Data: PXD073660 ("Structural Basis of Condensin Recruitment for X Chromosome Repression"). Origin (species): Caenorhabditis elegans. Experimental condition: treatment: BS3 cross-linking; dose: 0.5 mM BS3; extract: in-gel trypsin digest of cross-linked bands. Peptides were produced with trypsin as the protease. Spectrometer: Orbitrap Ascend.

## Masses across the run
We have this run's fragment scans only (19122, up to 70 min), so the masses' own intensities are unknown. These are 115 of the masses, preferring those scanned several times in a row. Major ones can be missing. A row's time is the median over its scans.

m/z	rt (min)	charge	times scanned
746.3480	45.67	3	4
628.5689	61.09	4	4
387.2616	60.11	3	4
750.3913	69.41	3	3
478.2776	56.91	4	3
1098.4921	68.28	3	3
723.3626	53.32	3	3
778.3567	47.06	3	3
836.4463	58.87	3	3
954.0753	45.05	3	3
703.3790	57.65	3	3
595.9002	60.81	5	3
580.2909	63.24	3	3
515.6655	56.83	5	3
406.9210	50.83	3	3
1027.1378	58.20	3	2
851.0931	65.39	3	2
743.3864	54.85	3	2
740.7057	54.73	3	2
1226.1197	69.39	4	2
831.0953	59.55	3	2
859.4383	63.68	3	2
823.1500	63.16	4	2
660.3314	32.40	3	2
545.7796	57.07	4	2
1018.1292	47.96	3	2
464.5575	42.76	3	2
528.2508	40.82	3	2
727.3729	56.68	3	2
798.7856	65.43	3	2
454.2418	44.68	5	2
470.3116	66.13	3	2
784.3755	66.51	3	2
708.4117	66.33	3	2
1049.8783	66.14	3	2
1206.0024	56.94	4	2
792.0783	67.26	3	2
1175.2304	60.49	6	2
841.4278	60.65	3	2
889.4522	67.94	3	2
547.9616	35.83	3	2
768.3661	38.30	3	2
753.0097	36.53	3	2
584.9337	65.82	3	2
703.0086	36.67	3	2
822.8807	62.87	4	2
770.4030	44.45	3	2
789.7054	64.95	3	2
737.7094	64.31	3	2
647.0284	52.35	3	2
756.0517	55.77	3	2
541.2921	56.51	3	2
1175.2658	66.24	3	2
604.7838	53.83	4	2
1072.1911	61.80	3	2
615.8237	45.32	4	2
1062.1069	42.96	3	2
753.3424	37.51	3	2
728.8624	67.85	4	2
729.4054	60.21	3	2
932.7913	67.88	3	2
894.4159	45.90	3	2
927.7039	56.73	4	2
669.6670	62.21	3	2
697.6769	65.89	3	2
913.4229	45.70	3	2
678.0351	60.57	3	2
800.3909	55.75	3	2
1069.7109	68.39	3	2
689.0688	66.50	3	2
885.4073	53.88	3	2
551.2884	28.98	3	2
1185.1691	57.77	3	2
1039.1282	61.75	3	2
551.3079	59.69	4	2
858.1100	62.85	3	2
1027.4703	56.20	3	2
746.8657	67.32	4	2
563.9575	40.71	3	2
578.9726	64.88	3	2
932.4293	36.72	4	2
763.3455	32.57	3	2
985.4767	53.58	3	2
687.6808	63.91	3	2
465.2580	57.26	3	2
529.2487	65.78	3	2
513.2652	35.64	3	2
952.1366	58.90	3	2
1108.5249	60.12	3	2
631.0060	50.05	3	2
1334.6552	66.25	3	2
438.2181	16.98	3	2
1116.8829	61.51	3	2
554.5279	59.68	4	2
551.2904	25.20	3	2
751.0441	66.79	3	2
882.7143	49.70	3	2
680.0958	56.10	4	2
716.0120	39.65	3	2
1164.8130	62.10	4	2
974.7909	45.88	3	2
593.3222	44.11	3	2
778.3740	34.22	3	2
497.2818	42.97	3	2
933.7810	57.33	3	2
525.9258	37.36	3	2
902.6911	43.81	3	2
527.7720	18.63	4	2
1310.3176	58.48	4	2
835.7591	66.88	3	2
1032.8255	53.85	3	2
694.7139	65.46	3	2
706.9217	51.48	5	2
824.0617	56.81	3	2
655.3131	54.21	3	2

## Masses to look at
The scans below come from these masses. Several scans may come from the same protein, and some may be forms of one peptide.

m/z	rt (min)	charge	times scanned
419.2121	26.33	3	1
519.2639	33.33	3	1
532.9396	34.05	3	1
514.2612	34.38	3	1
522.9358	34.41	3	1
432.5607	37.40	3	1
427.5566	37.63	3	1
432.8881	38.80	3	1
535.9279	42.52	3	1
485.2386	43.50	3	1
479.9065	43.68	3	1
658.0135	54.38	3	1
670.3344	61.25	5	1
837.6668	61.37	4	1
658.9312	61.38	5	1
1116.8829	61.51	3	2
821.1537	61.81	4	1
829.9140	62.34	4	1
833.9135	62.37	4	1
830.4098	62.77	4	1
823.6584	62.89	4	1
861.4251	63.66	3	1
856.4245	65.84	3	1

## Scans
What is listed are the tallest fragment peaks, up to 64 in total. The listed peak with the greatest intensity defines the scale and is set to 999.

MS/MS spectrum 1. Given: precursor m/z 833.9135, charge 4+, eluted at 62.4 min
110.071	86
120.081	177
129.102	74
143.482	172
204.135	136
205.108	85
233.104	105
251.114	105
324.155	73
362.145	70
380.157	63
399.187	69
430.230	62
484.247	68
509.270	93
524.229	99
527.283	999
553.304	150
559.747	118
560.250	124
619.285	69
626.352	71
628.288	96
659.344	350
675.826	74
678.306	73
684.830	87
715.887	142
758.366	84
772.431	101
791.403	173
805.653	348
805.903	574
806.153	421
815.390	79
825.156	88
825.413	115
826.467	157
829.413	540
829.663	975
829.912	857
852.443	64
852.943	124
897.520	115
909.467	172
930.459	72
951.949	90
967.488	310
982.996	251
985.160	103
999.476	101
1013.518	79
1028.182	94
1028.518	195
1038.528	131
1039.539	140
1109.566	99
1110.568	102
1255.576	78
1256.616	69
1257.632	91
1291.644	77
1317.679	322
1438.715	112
Suggested sequence: [Acetyl]-AHESVNKDFGQIFNC[Carbamidomethyl]LLPDAHASLVPPEGK
Assignment confidence: moderate, 65%
Protein: Mitotic chromosome and X-chromosome-associated protein mix-1 (mix-1, Q09591), if the peptide is right
Explained peaks: 204.14 y2 | 430.23 y4 | 527.28 y5 | 626.35 y6 | 826.47 y8 | 553.30 y11 2+ | 1317.68 y13 | 659.34 y13 2+ | 715.89 y14 2+ | 772.43 y15 2+ | 852.44 y16 2+ | 909.47 y17 2+ | 983.00 y18 2+ | 1039.54 y19 2+ | 985.16 y27 3+ | 1028.18 y28 3+ | 805.65 y29 4+ | 251.11 b2 | 380.16 b3 | 1255.58 b11 | 628.29 b11 2+ | 684.83 b12 2+ | 758.37 b13 2+ | 815.39 b14 2+ | 951.95 b16 2+ | 129.10 y1-H2O | 509.27 y5-H2O | 233.10 b2-H2O | 362.15 b3-H2O | 619.29 b11-H2O 2+ | 675.83 b12-H2O 2+ | 999.48 b17-H2O 2+ | 829.41 parent-H2O 4+ | 829.66 parent-NH3 4+ | 324.16 internal PPE | 110.07 H immonium | 120.08 F immonium | 805.90 y29 4+ iso1 | 806.15 y29 4+ iso2 | 829.91 parent-NH3 4+ iso1 | 852.94 y16 2+ iso1 | 1028.52 y28 3+ iso1

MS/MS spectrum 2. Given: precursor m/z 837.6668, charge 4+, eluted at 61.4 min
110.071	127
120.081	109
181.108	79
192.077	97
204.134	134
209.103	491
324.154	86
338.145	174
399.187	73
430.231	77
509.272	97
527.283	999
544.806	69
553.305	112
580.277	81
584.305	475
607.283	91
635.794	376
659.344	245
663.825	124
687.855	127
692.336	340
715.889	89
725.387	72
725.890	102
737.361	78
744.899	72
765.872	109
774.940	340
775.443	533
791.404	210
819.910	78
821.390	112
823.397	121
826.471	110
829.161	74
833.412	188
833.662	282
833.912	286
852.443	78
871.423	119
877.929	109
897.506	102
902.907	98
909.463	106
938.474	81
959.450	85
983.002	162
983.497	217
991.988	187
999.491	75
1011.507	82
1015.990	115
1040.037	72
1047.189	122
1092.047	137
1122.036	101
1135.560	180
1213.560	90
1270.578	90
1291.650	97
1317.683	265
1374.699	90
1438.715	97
Suggested sequence: AHESVNK[Carbamidomethyl]DFGQIFNC[Carbamidomethyl]LLPDAHASLVPPEGK
Assignment confidence: weak, 40%
Competing matches: AHESVNKD[Carbamidomethyl]FGQIFNC[Carbamidomethyl]LLPDAHASLVPPEGK (very weak, 25%)
Protein: Mitotic chromosome and X-chromosome-associated protein mix-1 (mix-1, Q09591), if the peptide is right
Explained peaks for the first candidate: 204.13 y2 | 430.23 y4 | 527.28 y5 | 826.47 y8 | 897.51 y9 | 553.31 y11 2+ | 1317.68 y13 | 659.34 y13 2+ | 715.89 y14 2+ | 852.44 y16 2+ | 909.46 y17 2+ | 983.00 y18 2+ | 1047.19 y28 3+ | 819.91 y29 4+ | 209.10 b2 | 338.15 b3 | 823.40 b7 | 1270.58 b11 | 635.79 b11 2+ | 692.34 b12 2+ | 765.87 b13 2+ | 902.91 b15 2+ | 959.45 b16 2+ | 1015.99 b17 2+ | 1122.04 b19 2+ | 509.27 y5-H2O | 181.11 a2 | 833.41 parent-NH3 4+ | 324.15 internal PPE | 110.07 H immonium | 120.08 F immonium | 833.66 parent-NH3 4+ iso1 | 833.91 parent-NH3 4+ iso2 | 983.50 y18 2+ iso1

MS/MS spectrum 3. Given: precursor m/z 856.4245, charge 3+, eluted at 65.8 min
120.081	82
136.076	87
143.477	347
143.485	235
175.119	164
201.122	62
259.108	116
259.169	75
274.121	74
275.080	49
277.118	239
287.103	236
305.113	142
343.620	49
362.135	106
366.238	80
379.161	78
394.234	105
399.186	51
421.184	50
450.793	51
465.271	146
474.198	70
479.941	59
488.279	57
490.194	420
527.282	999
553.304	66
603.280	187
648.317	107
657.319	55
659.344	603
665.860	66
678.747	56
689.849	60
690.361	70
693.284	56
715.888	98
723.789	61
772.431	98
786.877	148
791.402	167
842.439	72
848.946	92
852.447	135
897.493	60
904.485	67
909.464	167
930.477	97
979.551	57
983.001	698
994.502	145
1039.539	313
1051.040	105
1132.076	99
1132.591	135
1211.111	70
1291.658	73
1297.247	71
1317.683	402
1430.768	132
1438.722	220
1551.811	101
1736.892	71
Suggested sequence: [Acetyl]-DFGQIFNC[Carbamidomethyl]LLPDAHASLVPPEGK
Assignment confidence: moderate, 80%
Protein: Mitotic chromosome and X-chromosome-associated protein mix-1 (mix-1, Q09591), if the peptide is right
Explained peaks: 527.28 y5 | 553.30 y11 2+ | 1317.68 y13 | 659.34 y13 2+ | 1430.77 y14 | 715.89 y14 2+ | 772.43 y15 2+ | 852.45 y16 2+ | 909.46 y17 2+ | 983.00 y18 2+ | 1039.54 y19 2+ | 1132.08 y21 2+ | 305.11 b2 | 362.14 b3 | 490.19 b4 | 603.28 b5 | 287.10 b2-H2O | 277.12 a2 | 201.12 internal SL | 274.12 internal C[Carbamidomethyl]L | 275.08 internal NC[Carbamidomethyl] | 421.18 internal PDAH | 120.08 F immonium

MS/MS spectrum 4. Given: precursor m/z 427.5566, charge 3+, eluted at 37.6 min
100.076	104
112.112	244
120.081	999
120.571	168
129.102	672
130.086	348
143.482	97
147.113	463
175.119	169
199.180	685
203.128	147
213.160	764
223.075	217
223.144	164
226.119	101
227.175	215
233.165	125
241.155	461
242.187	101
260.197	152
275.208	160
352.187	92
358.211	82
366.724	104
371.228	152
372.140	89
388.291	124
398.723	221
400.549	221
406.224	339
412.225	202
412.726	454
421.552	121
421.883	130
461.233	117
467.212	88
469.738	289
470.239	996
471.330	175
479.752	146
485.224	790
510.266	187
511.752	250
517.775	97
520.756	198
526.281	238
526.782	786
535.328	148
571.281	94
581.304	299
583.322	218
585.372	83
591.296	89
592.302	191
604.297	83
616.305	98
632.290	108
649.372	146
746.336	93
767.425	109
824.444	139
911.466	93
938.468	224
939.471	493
Suggested sequence: [Delta:H(2)C(2)]-ITEDFNM[Oxidation]LKK
Assignment confidence: strong, 90%
Protein: Mitotic chromosome and X-chromosome-associated protein mix-1 (mix-1, Q09591)
Explained peaks: 147.11 y1 | 275.21 y2 | 388.29 y3 | 535.33 y4 | 649.37 y5 | 398.72 y6 2+ | 911.47 y7 | 520.76 y8 2+ | 571.28 y9 2+ | 241.16 b2 | 485.22 b4 | 632.29 b5 | 746.34 b6 | 129.10 y1-H2O | 130.09 y1-NH3 | 471.33 y4-CH4SO | 585.37 y5-CH4SO | 366.72 y6-CH4SO 2+ | 511.75 y8-H2O 2+ | 223.14 b2-H2O | 352.19 b3-H2O | 467.21 b4-H2O | 112.11 a1 | 213.16 a2 | 604.30 a5 | 406.22 parent-CH4SO 3+ | 421.55 parent-H2O 3+ | 421.88 parent-NH3 3+ | 120.08 F immonium

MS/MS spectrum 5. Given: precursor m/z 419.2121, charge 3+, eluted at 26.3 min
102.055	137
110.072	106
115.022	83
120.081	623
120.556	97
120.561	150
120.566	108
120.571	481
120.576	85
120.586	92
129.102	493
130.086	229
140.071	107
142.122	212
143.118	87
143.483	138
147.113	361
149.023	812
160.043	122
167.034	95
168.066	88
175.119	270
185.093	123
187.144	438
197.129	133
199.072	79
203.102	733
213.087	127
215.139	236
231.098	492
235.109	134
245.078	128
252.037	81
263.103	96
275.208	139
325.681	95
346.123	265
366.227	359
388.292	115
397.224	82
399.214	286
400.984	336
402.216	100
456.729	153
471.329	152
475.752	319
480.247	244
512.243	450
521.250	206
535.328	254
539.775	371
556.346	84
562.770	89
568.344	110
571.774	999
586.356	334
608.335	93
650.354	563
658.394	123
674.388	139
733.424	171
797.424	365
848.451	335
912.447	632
Relative to scan 4, this peptide measures about 25.03 Da lighter. Recurring here: scan 4's y1, y2, y3 and y4.
Suggested sequence: ITEDFN[Deamidated]M[Oxidation]LKK
Assignment confidence: very strong, 99%
Protein: Mitotic chromosome and X-chromosome-associated protein mix-1 (mix-1, Q09591)
Explained peaks: 147.11 y1 | 275.21 y2 | 388.29 y3 | 535.33 y4 | 650.35 y5 | 325.68 y5 2+ | 797.42 y6 | 399.21 y6 2+ | 912.45 y7 | 456.73 y7 2+ | 521.25 y8 2+ | 571.77 y9 2+ | 215.14 b2 | 129.10 y1-H2O | 130.09 y1-NH3 | 471.33 y4-CH4SO | 586.36 y5-CH4SO | 733.42 y6-CH4SO | 848.45 y7-CH4SO | 512.24 y8-H2O 2+ | 539.78 y9-CH4SO 2+ | 562.77 y9-H2O 2+ | 197.13 b2-H2O | 187.14 a2 | 203.10 internal TE-CO | 213.09 internal TE-H2O | 231.10 internal TE | 235.11 internal DF-CO | 245.08 internal ED | 263.10 internal DF | 346.12 internal TED | 102.06 E immonium | 120.08 F immonium

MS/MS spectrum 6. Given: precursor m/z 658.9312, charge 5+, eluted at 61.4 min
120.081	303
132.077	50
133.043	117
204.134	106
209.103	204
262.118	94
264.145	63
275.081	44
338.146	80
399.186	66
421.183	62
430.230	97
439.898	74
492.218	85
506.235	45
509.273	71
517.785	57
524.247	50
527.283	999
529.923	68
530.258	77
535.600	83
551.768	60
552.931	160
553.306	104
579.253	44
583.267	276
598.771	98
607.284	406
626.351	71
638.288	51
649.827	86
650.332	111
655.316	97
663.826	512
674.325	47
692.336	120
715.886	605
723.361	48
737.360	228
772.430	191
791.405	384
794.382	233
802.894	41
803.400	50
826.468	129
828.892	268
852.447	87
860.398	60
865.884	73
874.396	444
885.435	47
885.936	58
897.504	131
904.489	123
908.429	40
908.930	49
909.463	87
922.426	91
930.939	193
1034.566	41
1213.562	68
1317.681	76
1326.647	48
Suggested sequence: AHESVNKDFGQIFNC[Carbamidomethyl]LLPDAHASLVPPEGK
Assignment confidence: very strong, 99%
Protein: Mitotic chromosome and X-chromosome-associated protein mix-1 (mix-1, Q09591)
Explained peaks: 204.13 y2 | 430.23 y4 | 527.28 y5 | 264.15 y5 2+ | 626.35 y6 | 826.47 y8 | 897.50 y9 | 1034.57 y10 | 517.79 y10 2+ | 553.31 y11 2+ | 1317.68 y13 | 439.90 y13 3+ | 715.89 y14 2+ | 772.43 y15 2+ | 852.45 y16 2+ | 909.46 y17 2+ | 209.10 b2 | 338.15 b3 | 524.25 b5 | 638.29 b6 | 1213.56 b11 | 607.28 b11 2+ | 1326.65 b12 | 663.83 b12 2+ | 737.36 b13 2+ | 794.38 b14 2+ | 529.92 b14 3+ | 874.40 b15 2+ | 583.27 b15 3+ | 930.94 b16 2+ | 509.27 y5-H2O | 650.33 y13-H2O 2+ | 506.24 b5-H2O | 598.77 b11-NH3 2+ | 865.88 b15-NH3 2+ | 922.43 b16-NH3 2+ | 262.12 internal FN | 275.08 internal NC[Carbamidomethyl] | 421.18 internal PDAH | 492.22 internal PDAHA | 579.25 internal PDAHAS | 120.08 F immonium | 133.04 C(cam) immonium | 530.26 b14 3+ iso1

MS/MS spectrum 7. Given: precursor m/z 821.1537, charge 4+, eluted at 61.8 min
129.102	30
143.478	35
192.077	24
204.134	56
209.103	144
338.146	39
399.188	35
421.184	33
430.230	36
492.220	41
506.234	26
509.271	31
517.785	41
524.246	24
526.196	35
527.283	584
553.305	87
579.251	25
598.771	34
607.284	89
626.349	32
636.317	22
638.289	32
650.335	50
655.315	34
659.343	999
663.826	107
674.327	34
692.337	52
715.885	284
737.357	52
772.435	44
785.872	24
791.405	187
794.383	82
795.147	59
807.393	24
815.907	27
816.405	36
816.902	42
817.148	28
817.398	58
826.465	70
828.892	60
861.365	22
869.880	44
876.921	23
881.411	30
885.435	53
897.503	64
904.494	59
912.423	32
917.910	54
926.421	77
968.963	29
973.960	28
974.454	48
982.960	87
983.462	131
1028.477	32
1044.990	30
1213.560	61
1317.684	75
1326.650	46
Compared with scan 6, this peptide measures about 9.03 Da lighter. Recurring here: scan 6's y6, y8, y9, y10 2+, y11 2+, y13, y14 2+ and y15 2+. Moved by the same mass, divided by the ion's charge: that scan's b15 2+ to 869.88, b16 2+ to 926.42.
Suggested sequence: AHESVNKDFGQIFNC[Trioxidation]LLPDAHASLVPPEGK
Assignment confidence: strong, 90%
Protein: Mitotic chromosome and X-chromosome-associated protein mix-1 (mix-1, Q09591)
Explained peaks: 204.13 y2 | 430.23 y4 | 527.28 y5 | 626.35 y6 | 826.47 y8 | 897.50 y9 | 517.79 y10 2+ | 553.31 y11 2+ | 1317.68 y13 | 659.34 y13 2+ | 715.89 y14 2+ | 772.44 y15 2+ | 209.10 b2 | 338.15 b3 | 524.25 b5 | 638.29 b6 | 881.41 b8 | 1028.48 b9 | 1213.56 b11 | 607.28 b11 2+ | 1326.65 b12 | 663.83 b12 2+ | 737.36 b13 2+ | 794.38 b14 2+ | 869.88 b15 2+ | 926.42 b16 2+ | 982.96 b17 2+ | 129.10 y1-H2O | 509.27 y5-H2O | 650.34 y13-H2O 2+ | 506.23 b5-H2O | 598.77 b11-NH3 2+ | 655.32 b12-NH3 2+ | 785.87 b14-NH3 2+ | 861.37 b15-NH3 2+ | 917.91 b16-NH3 2+ | 973.96 b17-H2O 2+ | 974.45 b17-NH3 2+ | 816.90 parent-NH3 4+ | 421.18 internal PDAH | 492.22 internal PDAHA | 526.20 internal IFNC[Trioxidation] | 579.25 internal PDAHAS | 817.15 parent-NH3 4+ iso1 | 817.40 parent-NH3 4+ iso2 | 983.46 b17 2+ iso1

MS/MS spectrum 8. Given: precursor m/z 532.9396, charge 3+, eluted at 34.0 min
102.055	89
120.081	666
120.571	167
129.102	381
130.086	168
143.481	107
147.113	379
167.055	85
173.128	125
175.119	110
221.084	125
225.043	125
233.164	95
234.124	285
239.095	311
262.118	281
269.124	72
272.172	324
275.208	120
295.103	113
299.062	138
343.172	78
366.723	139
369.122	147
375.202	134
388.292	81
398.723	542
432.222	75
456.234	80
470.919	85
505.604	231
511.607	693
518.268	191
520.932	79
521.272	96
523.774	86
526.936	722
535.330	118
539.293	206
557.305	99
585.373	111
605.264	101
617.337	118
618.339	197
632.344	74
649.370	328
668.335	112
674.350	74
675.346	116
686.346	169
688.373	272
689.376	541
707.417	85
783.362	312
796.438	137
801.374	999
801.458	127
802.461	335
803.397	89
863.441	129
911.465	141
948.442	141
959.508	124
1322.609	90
Suggested sequence: E[Carbamidomethyl]RITEDFNM[Oxidation]LKK
Assignment confidence: weak, 40%
Competing matches: [Carbamidomethyl]-ERITEDFNM[Oxidation]LKK (very weak, 25%)
Protein: Mitotic chromosome and X-chromosome-associated protein mix-1 (mix-1, Q09591), if the peptide is right
Explained peaks for the first candidate: 147.11 y1 | 275.21 y2 | 388.29 y3 | 535.33 y4 | 649.37 y5 | 796.44 y6 | 398.72 y6 2+ | 911.47 y7 | 456.23 y7 2+ | 470.92 y11 3+ | 343.17 b2 | 557.31 b4 | 686.35 b5 | 801.37 b6 | 948.44 b7 | 605.26 b9 2+ | 1322.61 b10 | 129.10 y1-H2O | 130.09 y1-NH3 | 585.37 y5-CH4SO | 632.34 y5-NH3 | 366.72 y6-CH4SO 2+ | 539.29 b4-H2O | 668.34 b5-H2O | 783.36 b6-H2O | 511.61 parent-CH4SO 3+ | 526.94 parent-H2O 3+ | 234.12 internal FN-CO | 262.12 internal FN | 102.06 E immonium | 120.08 F immonium

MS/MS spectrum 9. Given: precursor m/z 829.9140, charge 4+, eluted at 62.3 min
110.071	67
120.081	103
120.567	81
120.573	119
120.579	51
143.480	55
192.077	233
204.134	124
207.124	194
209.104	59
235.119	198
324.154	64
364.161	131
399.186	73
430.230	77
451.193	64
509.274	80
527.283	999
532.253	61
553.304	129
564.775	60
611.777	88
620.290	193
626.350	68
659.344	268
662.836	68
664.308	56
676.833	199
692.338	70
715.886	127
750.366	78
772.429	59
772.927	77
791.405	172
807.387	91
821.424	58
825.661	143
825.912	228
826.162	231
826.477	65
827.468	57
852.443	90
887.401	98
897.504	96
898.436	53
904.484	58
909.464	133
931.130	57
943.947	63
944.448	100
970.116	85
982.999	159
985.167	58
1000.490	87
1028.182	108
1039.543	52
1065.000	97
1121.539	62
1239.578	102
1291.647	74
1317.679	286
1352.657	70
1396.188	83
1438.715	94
Compared with scan 6, the neutral mass is about 26.01 Da heavier. Shared peaks include scan 6's y6, y9, y11 2+, y13, y14 2+, y15 2+, y16 2+ and y17 2+. Shifted by that mass, divided by the ion's charge: that scan's b3 to 364.16, b6 to 664.31, b11 to 1239.58, b11 2+ to 620.29, b12 to 1352.66.
Suggested sequence: [Delta:H(2)C(2)]-AHESVNKDFGQIFNC[Carbamidomethyl]LLPDAHASLVPPEGK
Assignment confidence: moderate, 80%
Protein: Mitotic chromosome and X-chromosome-associated protein mix-1 (mix-1, Q09591), if the peptide is right
Explained peaks: 204.13 y2 | 430.23 y4 | 527.28 y5 | 626.35 y6 | 897.50 y9 | 553.30 y11 2+ | 1317.68 y13 | 659.34 y13 2+ | 715.89 y14 2+ | 772.43 y15 2+ | 852.44 y16 2+ | 909.46 y17 2+ | 983.00 y18 2+ | 1039.54 y19 2+ | 985.17 y27 3+ | 1028.18 y28 3+ | 235.12 b2 | 364.16 b3 | 451.19 b4 | 664.31 b6 | 1239.58 b11 | 620.29 b11 2+ | 1352.66 b12 | 676.83 b12 2+ | 750.37 b13 2+ | 807.39 b14 2+ | 887.40 b15 2+ | 943.95 b16 2+ | 1000.49 b17 2+ | 509.27 y5-H2O | 532.25 b5-H2O | 611.78 b11-NH3 2+ | 207.12 a2 | 825.66 parent-NH3 4+ | 209.10 internal AH | 324.15 internal PPE | 110.07 H immonium | 120.08 F immonium | 772.93 y15 2+ iso1 | 825.91 parent-NH3 4+ iso1 | 826.16 parent-NH3 4+ iso2 | 944.45 b16 2+ iso1

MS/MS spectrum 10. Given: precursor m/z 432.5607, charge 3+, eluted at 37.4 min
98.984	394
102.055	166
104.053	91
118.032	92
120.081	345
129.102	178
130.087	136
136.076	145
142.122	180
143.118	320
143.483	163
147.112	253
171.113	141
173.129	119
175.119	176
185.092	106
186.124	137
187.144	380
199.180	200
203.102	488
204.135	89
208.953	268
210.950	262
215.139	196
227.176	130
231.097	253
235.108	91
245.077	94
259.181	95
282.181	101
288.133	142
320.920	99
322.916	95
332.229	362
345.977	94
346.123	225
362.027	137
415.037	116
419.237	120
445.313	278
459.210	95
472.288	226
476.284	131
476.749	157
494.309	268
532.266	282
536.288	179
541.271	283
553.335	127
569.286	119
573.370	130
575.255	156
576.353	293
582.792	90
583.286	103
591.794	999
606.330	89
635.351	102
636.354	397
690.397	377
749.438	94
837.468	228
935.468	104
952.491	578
Compared with scan 5, this peptide measures about 40.05 Da heavier. The peaks in common include that scan's b2 and y1. Shifted by that mass, divided by the ion's charge: that scan's y5 to 690.40, y6 to 837.47, y6 2+ to 419.24, y7 to 952.49, y7 2+ to 476.75.
Suggested sequence: ITEDFNMLK[Carbamidomethyl]K
Assignment confidence: moderate, 75%
Protein: Mitotic chromosome and X-chromosome-associated protein mix-1 (mix-1, Q09591), if the peptide is right
Explained peaks: 147.11 y1 | 332.23 y2 | 445.31 y3 | 576.35 y4 | 690.40 y5 | 837.47 y6 | 419.24 y6 2+ | 952.49 y7 | 476.75 y7 2+ | 541.27 y8 2+ | 591.79 y9 2+ | 215.14 b2 | 459.21 b4 | 129.10 y1-H2O | 130.09 y1-NH3 | 935.47 y7-NH3 | 532.27 y8-H2O 2+ | 582.79 y9-H2O 2+ | 583.29 y9-NH3 2+ | 187.14 a2 | 203.10 internal TE-CO | 231.10 internal TE | 245.08 internal ED | 346.12 internal TED | 102.06 E immonium | 104.05 M immonium | 120.08 F immonium

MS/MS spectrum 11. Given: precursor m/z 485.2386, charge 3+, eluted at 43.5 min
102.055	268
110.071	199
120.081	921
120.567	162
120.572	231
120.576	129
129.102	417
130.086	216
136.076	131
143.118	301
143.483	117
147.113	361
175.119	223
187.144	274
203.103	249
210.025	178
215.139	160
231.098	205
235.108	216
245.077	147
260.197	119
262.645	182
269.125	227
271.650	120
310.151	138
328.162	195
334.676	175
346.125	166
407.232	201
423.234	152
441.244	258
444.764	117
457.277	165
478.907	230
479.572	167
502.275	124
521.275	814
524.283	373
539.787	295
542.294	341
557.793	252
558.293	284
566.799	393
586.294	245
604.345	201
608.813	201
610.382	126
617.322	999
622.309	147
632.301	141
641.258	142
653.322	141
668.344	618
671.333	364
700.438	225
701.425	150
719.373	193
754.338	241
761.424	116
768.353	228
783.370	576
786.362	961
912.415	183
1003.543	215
Suggested sequence: [Acetyl]-ERITEDFNM[Oxidation]LK
Assignment confidence: strong, 90%
Protein: Mitotic chromosome and X-chromosome-associated protein mix-1 (mix-1, Q09591)
Explained peaks: 147.11 y1 | 260.20 y2 | 407.23 y3 | 521.28 y4 | 668.34 y5 | 334.68 y5 2+ | 783.37 y6 | 912.42 y7 | 328.16 b2 | 441.24 b3 | 542.29 b4 | 271.65 b4 2+ | 671.33 b5 | 786.36 b6 | 129.10 y1-H2O | 130.09 y1-NH3 | 457.28 y4-CH4SO | 604.35 y5-CH4SO | 719.37 y6-CH4SO | 310.15 b2-H2O | 423.23 b3-H2O | 524.28 b4-H2O | 262.65 b4-H2O 2+ | 653.32 b5-H2O | 768.35 b6-H2O | 187.14 internal IT-CO | 203.10 internal TE-CO | 215.14 internal IT | 231.10 internal TE | 245.08 internal ED | 346.13 internal TED | 102.06 E immonium | 120.08 F immonium

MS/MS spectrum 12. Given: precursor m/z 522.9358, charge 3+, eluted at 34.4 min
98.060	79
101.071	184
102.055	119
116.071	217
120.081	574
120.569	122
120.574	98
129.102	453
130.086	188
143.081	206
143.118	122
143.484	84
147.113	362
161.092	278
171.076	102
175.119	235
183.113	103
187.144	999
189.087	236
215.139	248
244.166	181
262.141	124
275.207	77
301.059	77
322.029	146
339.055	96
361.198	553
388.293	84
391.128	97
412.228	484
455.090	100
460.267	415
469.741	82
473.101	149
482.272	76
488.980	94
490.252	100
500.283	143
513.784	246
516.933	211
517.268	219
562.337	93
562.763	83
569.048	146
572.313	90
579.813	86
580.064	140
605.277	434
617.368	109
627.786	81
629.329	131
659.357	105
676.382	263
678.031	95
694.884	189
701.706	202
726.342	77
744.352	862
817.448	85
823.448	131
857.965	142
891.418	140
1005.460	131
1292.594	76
Suggested sequence: no confident match

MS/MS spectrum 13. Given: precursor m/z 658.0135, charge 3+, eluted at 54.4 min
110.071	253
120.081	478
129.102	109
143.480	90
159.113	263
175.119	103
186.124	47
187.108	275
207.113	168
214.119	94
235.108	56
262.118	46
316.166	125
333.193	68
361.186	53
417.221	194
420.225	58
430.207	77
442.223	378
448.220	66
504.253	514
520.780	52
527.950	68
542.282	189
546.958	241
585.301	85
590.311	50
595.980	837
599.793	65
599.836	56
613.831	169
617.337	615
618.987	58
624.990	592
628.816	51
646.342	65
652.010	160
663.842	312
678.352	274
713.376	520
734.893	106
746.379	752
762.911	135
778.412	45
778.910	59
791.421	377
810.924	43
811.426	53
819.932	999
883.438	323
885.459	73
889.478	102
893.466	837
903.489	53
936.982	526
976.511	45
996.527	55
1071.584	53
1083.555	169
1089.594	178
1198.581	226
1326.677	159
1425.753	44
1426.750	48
Suggested sequence: VSFGGVVKDSLHELSGGQR
Assignment confidence: very strong, 99%
Protein: Mitotic chromosome and X-chromosome-associated protein mix-1 (mix-1, Q09591)
Explained peaks: 175.12 y1 | 417.22 y4 | 504.25 y5 | 617.34 y6 | 746.38 y7 | 883.44 y8 | 442.22 y8 2+ | 996.53 y9 | 1083.56 y10 | 542.28 y10 2+ | 1198.58 y11 | 599.79 y11 2+ | 1326.68 y12 | 663.84 y12 2+ | 1425.75 y13 | 713.38 y13 2+ | 762.91 y14 2+ | 791.42 y15 2+ | 819.93 y16 2+ | 546.96 y16 3+ | 893.47 y17 2+ | 595.98 y17 3+ | 936.98 y18 2+ | 624.99 y18 3+ | 187.11 b2 | 448.22 b5 | 889.48 b9 | 976.51 b10 | 1089.59 b11 | 613.83 b12 2+ | 678.35 b13 2+ | 734.89 b14 2+ | 778.41 b15 2+ | 810.92 y16-H2O 2+ | 811.43 y16-NH3 2+ | 316.17 b3-H2O | 430.21 b5-H2O | 1071.58 b11-H2O | 159.11 a2 | 420.23 a5 | 652.01 parent-H2O 3+ | 207.11 internal SF-CO | 214.12 internal GGV | 235.11 internal SF | 262.12 internal FGG | 361.19 internal FGGV | 110.07 H immonium | 120.08 F immonium | 778.91 b15 2+ iso1 | 1426.75 y13 iso1

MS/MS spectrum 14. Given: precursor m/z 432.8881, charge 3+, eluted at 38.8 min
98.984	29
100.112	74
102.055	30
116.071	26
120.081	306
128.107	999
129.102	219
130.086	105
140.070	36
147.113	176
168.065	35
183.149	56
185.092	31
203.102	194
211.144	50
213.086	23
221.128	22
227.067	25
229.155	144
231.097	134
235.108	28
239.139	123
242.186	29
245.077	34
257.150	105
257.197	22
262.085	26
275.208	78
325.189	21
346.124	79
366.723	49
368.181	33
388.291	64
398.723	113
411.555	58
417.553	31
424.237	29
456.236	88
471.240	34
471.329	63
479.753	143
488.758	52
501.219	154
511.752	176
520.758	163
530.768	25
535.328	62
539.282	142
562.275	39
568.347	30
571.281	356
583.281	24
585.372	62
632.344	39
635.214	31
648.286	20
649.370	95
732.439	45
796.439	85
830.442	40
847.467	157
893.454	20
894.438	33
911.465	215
Relative to scan 4, the neutral mass is about 15.99 Da heavier. Recurring here: scan 4's y2, y3, y4, y5, y6 2+, y7, y8 2+ and y9 2+. Moved by the same mass: that scan's b2 to 257.15, b4 to 501.22, b5 to 648.29.
Suggested sequence: [Acetyl]-ITEDFNM[Oxidation]LKK
Assignment confidence: strong, 90%
Protein: Mitotic chromosome and X-chromosome-associated protein mix-1 (mix-1, Q09591)
Explained peaks: 147.11 y1 | 275.21 y2 | 388.29 y3 | 535.33 y4 | 649.37 y5 | 325.19 y5 2+ | 796.44 y6 | 398.72 y6 2+ | 911.47 y7 | 456.24 y7 2+ | 520.76 y8 2+ | 571.28 y9 2+ | 257.15 b2 | 501.22 b4 | 648.29 b5 | 129.10 y1-H2O | 130.09 y1-NH3 | 257.20 y2-H2O | 471.33 y4-CH4SO | 585.37 y5-CH4SO | 632.34 y5-NH3 | 732.44 y6-CH4SO | 366.72 y6-CH4SO 2+ | 847.47 y7-CH4SO | 893.45 y7-H2O | 894.44 y7-NH3 | 424.24 y7-CH4SO 2+ | 488.76 y8-CH4SO 2+ | 511.75 y8-H2O 2+ | 539.28 y9-CH4SO 2+ | 562.28 y9-H2O 2+ | 239.14 b2-H2O | 368.18 b3-H2O | 128.11 a1 | 229.16 a2 | 411.56 parent-CH4SO 3+ | 203.10 internal TE-CO | 213.09 internal TE-H2O | 227.07 internal ED-H2O | 231.10 internal TE | 242.19 internal LK | 245.08 internal ED | 262.09 internal NM[Oxidation] | 346.12 internal TED | 102.06 E immonium | 120.08 F immonium

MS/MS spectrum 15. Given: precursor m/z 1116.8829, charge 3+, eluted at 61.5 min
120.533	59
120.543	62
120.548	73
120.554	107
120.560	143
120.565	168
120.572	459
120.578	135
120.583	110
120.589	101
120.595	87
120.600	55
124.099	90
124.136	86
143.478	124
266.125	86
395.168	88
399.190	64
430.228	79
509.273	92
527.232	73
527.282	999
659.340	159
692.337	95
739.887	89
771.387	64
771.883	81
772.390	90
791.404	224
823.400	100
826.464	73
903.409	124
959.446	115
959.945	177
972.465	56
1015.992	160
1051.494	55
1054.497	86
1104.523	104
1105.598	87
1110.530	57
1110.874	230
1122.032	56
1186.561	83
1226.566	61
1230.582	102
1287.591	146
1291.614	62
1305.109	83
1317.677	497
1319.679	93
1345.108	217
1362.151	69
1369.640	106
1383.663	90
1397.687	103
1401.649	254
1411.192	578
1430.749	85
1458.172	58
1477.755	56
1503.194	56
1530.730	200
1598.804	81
Suggested sequence: AHESVNK[Carboxymethyl]DFGQIFNC[Carbamidomethyl]LLPDAHASLVPPEGK
Assignment confidence: very weak, 30%
Protein: Mitotic chromosome and X-chromosome-associated protein mix-1 (mix-1, Q09591), if the peptide is right
Explained peaks: 430.23 y4 | 527.28 y5 | 826.46 y8 | 1105.60 y11 | 1317.68 y13 | 659.34 y13 2+ | 1430.75 y14 | 903.41 b15 2+ | 959.95 b16 2+ | 1226.57 b21 2+ | 1362.15 b24 2+ | 509.27 y5-H2O | 1110.87 parent-H2O 3+ | 395.17 internal DAHA

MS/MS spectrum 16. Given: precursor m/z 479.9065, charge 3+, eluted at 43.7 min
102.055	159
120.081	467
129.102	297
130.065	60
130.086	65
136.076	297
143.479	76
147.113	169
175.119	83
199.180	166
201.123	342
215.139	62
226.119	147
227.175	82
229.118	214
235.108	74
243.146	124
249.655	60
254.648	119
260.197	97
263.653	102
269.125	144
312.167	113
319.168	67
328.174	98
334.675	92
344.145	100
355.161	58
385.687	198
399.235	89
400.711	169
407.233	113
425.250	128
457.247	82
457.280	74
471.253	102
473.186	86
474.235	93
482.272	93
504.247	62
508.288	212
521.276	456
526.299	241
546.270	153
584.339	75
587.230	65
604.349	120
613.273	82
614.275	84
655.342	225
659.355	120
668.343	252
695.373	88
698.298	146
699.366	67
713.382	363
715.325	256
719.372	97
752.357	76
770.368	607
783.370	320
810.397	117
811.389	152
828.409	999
Compared with scan 11, the neutral mass is about 16.00 Da lighter. Shared peaks include that scan's y1, y2, y3, y4, y5, y5 2+ and y6. Shifted by that mass, divided by the ion's charge: that scan's b2 to 312.17, b3 to 425.25, b4 to 526.30, b4 2+ to 263.65, b5 to 655.34.
Suggested sequence: [Delta:H(2)C(2)]-ERITEDFNM[Oxidation]LK
Assignment confidence: moderate, 80%
Protein: Mitotic chromosome and X-chromosome-associated protein mix-1 (mix-1, Q09591), if the peptide is right
Explained peaks: 147.11 y1 | 260.20 y2 | 407.23 y3 | 521.28 y4 | 668.34 y5 | 334.68 y5 2+ | 783.37 y6 | 312.17 b2 | 425.25 b3 | 526.30 b4 | 263.65 b4 2+ | 655.34 b5 | 328.17 b5 2+ | 770.37 b6 | 385.69 b6 2+ | 129.10 y1-H2O | 130.09 y1-NH3 | 457.28 y4-CH4SO | 504.25 y4-NH3 | 604.35 y5-CH4SO | 719.37 y6-CH4SO | 508.29 b4-H2O | 254.65 b4-H2O 2+ | 319.17 b5-H2O 2+ | 752.36 b6-H2O | 474.24 parent-NH3 3+ | 215.14 internal IT | 102.06 E immonium | 120.08 F immonium

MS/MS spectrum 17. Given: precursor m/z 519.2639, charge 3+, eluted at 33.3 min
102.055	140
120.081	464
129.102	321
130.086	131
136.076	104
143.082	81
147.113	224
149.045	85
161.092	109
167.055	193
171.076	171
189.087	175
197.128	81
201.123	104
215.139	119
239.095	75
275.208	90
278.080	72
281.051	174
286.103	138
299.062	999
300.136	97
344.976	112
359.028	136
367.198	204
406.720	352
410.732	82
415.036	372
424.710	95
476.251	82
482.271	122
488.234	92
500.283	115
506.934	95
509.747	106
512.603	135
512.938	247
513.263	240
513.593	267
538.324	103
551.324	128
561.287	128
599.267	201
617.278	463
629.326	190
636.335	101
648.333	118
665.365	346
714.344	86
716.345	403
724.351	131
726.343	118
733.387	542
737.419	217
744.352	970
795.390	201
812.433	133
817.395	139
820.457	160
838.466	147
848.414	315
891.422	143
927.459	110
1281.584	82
Suggested sequence: ERITEDFNM[Dioxidation]LKK
Assignment confidence: strong, 85%
Protein: Mitotic chromosome and X-chromosome-associated protein mix-1 (mix-1, Q09591)
Explained peaks: 147.11 y1 | 275.21 y2 | 551.32 y4 | 665.37 y5 | 812.43 y6 | 406.72 y6 2+ | 927.46 y7 | 476.25 y11 3+ | 500.28 b4 | 629.33 b5 | 744.35 b6 | 891.42 b7 | 1281.58 b10 | 129.10 y1-H2O | 130.09 y1-NH3 | 648.33 y5-NH3 | 482.27 b4-H2O | 726.34 b6-H2O | 102.06 a1 | 513.26 parent-H2O 3+ | 513.59 parent-NH3 3+ | 120.08 F immonium

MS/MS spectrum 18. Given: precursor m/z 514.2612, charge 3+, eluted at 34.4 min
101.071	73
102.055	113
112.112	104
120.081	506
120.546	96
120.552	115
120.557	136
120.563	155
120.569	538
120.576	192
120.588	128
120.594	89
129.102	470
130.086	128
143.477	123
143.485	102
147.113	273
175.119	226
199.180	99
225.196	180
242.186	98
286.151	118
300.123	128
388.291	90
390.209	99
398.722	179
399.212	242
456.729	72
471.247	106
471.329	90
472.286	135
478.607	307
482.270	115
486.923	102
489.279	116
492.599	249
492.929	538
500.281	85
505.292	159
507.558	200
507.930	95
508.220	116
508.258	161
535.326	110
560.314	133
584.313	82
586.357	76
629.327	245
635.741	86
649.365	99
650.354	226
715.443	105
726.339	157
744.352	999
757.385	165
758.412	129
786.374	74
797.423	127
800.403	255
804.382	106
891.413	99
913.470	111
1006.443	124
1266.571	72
Compared with scan 5, this peptide measures about 285.15 Da heavier. The peaks in common include scan 5's y1, y3, y4, y5, y6, y6 2+ and y7 2+. Shifted by that mass: scan 5's b2 to 500.28 (b4 here).
Suggested sequence: ERITEDFN[Deamidated]M[Oxidation]LKK
Assignment confidence: very strong, 99%
Protein: Mitotic chromosome and X-chromosome-associated protein mix-1 (mix-1, Q09591)
Explained peaks: 147.11 y1 | 388.29 y3 | 535.33 y4 | 650.35 y5 | 797.42 y6 | 399.21 y6 2+ | 456.73 y7 2+ | 471.25 y11 3+ | 286.15 b2 | 500.28 b4 | 629.33 b5 | 744.35 b6 | 891.41 b7 | 1006.44 b8 | 1266.57 b10 | 129.10 y1-H2O | 130.09 y1-NH3 | 471.33 y4-CH4SO | 586.36 y5-CH4SO | 482.27 b4-H2O | 726.34 b6-H2O | 102.06 a1 | 472.29 a4 | 492.93 parent-CH4SO 3+ | 508.26 parent-H2O 3+ | 120.08 F immonium

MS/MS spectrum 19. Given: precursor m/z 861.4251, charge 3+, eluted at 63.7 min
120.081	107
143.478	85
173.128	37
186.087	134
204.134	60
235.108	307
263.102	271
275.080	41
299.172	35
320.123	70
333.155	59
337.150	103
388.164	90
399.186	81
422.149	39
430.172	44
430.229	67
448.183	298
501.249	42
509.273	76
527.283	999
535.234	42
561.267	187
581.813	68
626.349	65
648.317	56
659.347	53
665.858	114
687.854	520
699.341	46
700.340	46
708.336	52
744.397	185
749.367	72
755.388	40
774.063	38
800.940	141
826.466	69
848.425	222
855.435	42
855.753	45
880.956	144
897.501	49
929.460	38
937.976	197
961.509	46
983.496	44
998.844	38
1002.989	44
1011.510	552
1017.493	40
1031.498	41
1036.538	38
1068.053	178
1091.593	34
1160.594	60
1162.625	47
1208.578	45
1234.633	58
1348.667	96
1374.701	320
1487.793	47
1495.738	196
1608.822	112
Against scan 6, the neutral mass is about 708.37 Da lighter. The peaks in common include scan 6's y2, y4, y5, y6, y8 and y9.
Suggested sequence: DFGQIFNC[Carbamidomethyl]LLPDAH[Carbamidomethyl]ASLVPPEGK
Assignment confidence: strong, 90%
Protein: Mitotic chromosome and X-chromosome-associated protein mix-1 (mix-1, Q09591)
Explained peaks: 204.13 y2 | 430.23 y4 | 527.28 y5 | 626.35 y6 | 826.47 y8 | 897.50 y9 | 1091.59 y10 | 1162.63 y11 | 581.81 y11 2+ | 1374.70 y13 | 687.85 y13 2+ | 1487.79 y14 | 744.40 y14 2+ | 800.94 y15 2+ | 880.96 y16 2+ | 937.98 y17 2+ | 1011.51 y18 2+ | 1068.05 y19 2+ | 1160.59 y21 2+ | 774.06 y21 3+ | 263.10 b2 | 320.12 b3 | 448.18 b4 | 561.27 b5 | 708.34 b6 | 1208.58 b10 | 509.27 y5-H2O | 929.46 y17-NH3 2+ | 1002.99 y18-NH3 2+ | 430.17 b4-H2O | 235.11 a2 | 855.75 parent-NH3 3+ | 186.09 internal GQ | 275.08 internal NC[Carbamidomethyl] | 299.17 internal GQI | 333.16 internal FGQ | 388.16 internal NC[Carbamidomethyl]L | 422.15 internal FNC[Carbamidomethyl] | 501.25 internal NC[Carbamidomethyl]LL | 535.23 internal IFNC[Carbamidomethyl] | 120.08 F immonium

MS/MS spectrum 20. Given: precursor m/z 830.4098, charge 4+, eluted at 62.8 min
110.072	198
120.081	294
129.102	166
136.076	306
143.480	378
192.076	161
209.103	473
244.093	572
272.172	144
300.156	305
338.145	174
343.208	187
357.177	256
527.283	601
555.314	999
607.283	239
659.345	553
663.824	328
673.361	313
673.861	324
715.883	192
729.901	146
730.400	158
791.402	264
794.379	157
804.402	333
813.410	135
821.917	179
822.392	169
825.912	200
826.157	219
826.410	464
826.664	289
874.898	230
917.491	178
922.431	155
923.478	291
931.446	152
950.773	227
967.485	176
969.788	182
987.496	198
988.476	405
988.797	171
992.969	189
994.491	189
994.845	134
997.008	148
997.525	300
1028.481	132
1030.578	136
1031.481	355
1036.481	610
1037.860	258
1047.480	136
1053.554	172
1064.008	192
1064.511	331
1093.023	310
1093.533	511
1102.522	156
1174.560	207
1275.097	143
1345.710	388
Suggested sequence: no peptide assigned

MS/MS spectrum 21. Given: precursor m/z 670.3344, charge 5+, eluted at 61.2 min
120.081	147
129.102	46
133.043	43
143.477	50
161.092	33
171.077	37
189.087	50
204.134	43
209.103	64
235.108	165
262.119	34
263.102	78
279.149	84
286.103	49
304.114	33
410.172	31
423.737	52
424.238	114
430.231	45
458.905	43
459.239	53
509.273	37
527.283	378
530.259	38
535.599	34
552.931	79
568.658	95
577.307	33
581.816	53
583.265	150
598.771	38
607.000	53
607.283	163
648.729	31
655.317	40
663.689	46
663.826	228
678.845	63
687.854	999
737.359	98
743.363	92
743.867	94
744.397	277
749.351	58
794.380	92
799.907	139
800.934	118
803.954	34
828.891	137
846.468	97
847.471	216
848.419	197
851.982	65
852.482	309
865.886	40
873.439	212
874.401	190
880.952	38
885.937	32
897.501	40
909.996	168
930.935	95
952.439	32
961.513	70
Suggested sequence: AHESVNKDFGQIFNC[Carbamidomethyl]LLPDAH[Carbamidomethyl]ASLVPPEGK
Assignment confidence: very weak, 35%
Protein: Mitotic chromosome and X-chromosome-associated protein mix-1 (mix-1, Q09591), if the peptide is right
Explained peaks: 204.13 y2 | 430.23 y4 | 527.28 y5 | 897.50 y9 | 581.82 y11 2+ | 687.85 y13 2+ | 458.91 y13 3+ | 744.40 y14 2+ | 800.93 y15 2+ | 880.95 y16 2+ | 209.10 b2 | 607.28 b11 2+ | 663.83 b12 2+ | 737.36 b13 2+ | 794.38 b14 2+ | 874.40 b15 2+ | 583.27 b15 3+ | 930.94 b16 2+ | 129.10 y1-H2O | 509.27 y5-H2O | 678.85 y13-H2O 2+ | 749.35 b7-NH3 | 598.77 b11-NH3 2+ | 655.32 b12-NH3 2+ | 865.89 b15-NH3 2+ | 235.11 internal DF-CO | 262.12 internal FN | 263.10 internal DF | 120.08 F immonium | 133.04 C(cam) immonium | 459.24 y13 3+ iso1

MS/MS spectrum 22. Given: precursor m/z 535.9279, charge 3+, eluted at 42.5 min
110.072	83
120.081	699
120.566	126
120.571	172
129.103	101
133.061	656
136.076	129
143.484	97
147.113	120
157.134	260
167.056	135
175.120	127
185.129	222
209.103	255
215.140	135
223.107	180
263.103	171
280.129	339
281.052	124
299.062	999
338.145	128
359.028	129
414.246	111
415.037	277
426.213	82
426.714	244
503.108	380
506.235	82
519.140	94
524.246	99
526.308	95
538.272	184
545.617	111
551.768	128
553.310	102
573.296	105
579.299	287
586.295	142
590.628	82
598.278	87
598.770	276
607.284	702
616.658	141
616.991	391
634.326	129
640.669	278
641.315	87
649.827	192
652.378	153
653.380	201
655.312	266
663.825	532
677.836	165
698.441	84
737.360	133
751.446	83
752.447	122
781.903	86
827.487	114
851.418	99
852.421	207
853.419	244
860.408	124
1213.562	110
Relative to scan 6, the neutral mass is about 1684.86 Da lighter. Recurring here: scan 6's b2, b3, b5, b11, b11 2+, b12 2+ and b13 2+.
Suggested sequence: AHESVNKDFGQIFN
Assignment confidence: strong, 85%
Protein: Mitotic chromosome and X-chromosome-associated protein mix-1 (mix-1, Q09591)
Explained peaks: 133.06 y1 | 280.13 y2 | 209.10 b2 | 338.15 b3 | 524.25 b5 | 1213.56 b11 | 607.28 b11 2+ | 663.83 b12 2+ | 737.36 b13 2+ | 263.10 y2-NH3 | 506.24 b5-H2O | 598.28 b11-H2O 2+ | 598.77 b11-NH3 2+ | 655.31 b12-NH3 2+ | 110.07 H immonium | 120.08 F immonium

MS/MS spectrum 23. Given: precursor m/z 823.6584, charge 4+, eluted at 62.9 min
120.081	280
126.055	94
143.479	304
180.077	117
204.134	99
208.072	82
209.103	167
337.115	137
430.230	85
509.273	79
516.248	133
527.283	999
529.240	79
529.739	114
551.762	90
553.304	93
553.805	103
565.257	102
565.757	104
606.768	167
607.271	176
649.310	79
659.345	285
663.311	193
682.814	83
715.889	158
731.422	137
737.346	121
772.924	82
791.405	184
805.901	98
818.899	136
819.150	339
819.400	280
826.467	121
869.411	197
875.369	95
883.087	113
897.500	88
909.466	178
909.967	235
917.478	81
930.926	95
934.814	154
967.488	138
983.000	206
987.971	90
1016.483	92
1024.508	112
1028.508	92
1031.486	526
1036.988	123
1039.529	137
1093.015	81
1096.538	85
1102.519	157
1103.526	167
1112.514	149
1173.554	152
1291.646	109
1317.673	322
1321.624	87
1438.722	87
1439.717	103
Against scan 6, this peptide measures about 0.98 Da heavier. Shared peaks include that scan's y4, y5, y8, y9, y11 2+, y13, y14 2+ and y17 2+.
Suggested sequence: AHESVN[Deamidated]KDFGQIFNC[Carbamidomethyl]LLPDAHASLVPPEGK
Assignment confidence: weak, 50%
Competing matches: AHESVNKDFGQ[Deamidated]IFNC[Carbamidomethyl]LLPDAHASLVPPEGK (very weak, 30%)
Protein: Mitotic chromosome and X-chromosome-associated protein mix-1 (mix-1, Q09591), if the peptide is right
Explained peaks for the first candidate: 204.13 y2 | 430.23 y4 | 527.28 y5 | 826.47 y8 | 897.50 y9 | 553.30 y11 2+ | 1317.67 y13 | 659.35 y13 2+ | 715.89 y14 2+ | 909.47 y17 2+ | 983.00 y18 2+ | 1028.51 y28 3+ | 805.90 y29 4+ | 209.10 b2 | 987.97 b17 2+ | 509.27 y5-H2O | 819.15 parent-H2O 4+ | 819.40 parent-NH3 4+ | 120.08 F immonium | 553.81 y11 2+ iso1 | 909.97 y17 2+ iso1

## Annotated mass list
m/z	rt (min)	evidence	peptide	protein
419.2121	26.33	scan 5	ITEDFN[Deamidated]M[Oxidation]LKK	mix-1
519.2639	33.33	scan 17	ERITEDFNM[Dioxidation]LKK	mix-1
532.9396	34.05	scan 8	E[Carbamidomethyl]RITEDFNM[Oxidation]LKK (only a guess)	mix-1, if the peptide is right
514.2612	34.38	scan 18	ERITEDFN[Deamidated]M[Oxidation]LKK	mix-1
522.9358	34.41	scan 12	unknown	-
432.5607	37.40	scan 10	ITEDFNMLK[Carbamidomethyl]K (uncertain)	mix-1, if the peptide is right
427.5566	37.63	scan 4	[Delta:H(2)C(2)]-ITEDFNM[Oxidation]LKK	mix-1
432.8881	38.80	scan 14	[Acetyl]-ITEDFNM[Oxidation]LKK	mix-1
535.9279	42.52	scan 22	AHESVNKDFGQIFN	mix-1
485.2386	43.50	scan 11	[Acetyl]-ERITEDFNM[Oxidation]LK	mix-1
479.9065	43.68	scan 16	[Delta:H(2)C(2)]-ERITEDFNM[Oxidation]LK (uncertain)	mix-1, if the peptide is right
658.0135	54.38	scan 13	VSFGGVVKDSLHELSGGQR	mix-1
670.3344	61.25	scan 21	AHESVNKDFGQIFNC[Carbamidomethyl]LLPDAH[Carbamidomethyl]ASLVPPEGK (only a guess)	mix-1, if the peptide is right
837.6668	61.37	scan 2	AHESVNK[Carbamidomethyl]DFGQIFNC[Carbamidomethyl]LLPDAHASLVPPEGK (only a guess)	mix-1, if the peptide is right
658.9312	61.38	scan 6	AHESVNKDFGQIFNC[Carbamidomethyl]LLPDAHASLVPPEGK	mix-1
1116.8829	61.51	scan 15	AHESVNK[Carboxymethyl]DFGQIFNC[Carbamidomethyl]LLPDAHASLVPPEGK (only a guess)	mix-1, if the peptide is right
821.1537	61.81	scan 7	AHESVNKDFGQIFNC[Trioxidation]LLPDAHASLVPPEGK	mix-1
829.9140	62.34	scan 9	[Delta:H(2)C(2)]-AHESVNKDFGQIFNC[Carbamidomethyl]LLPDAHASLVPPEGK (uncertain)	mix-1, if the peptide is right
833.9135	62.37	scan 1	[Acetyl]-AHESVNKDFGQIFNC[Carbamidomethyl]LLPDAHASLVPPEGK (uncertain)	mix-1, if the peptide is right
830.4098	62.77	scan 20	unknown	-
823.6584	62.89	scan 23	AHESVN[Deamidated]KDFGQIFNC[Carbamidomethyl]LLPDAHASLVPPEGK (uncertain)	mix-1, if the peptide is right
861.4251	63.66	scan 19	DFGQIFNC[Carbamidomethyl]LLPDAH[Carbamidomethyl]ASLVPPEGK	mix-1
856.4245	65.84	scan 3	[Acetyl]-DFGQIFNC[Carbamidomethyl]LLPDAHASLVPPEGK (uncertain)	mix-1, if the peptide is right

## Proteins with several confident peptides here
- Scans 4, 5, 6, 7, 11, 13, 14, 17, 18, 19 and 22: 7 peptides of Mitotic chromosome and X-chromosome-associated protein mix-1 (mix-1, Q09591). These scans cover residues 1021-1032, 1048-1077 and 1087-1105 of its 1244 residues. Scans 1, 2, 3, 8, 9, 10, 15, 16, 21 and 23 may belong here too.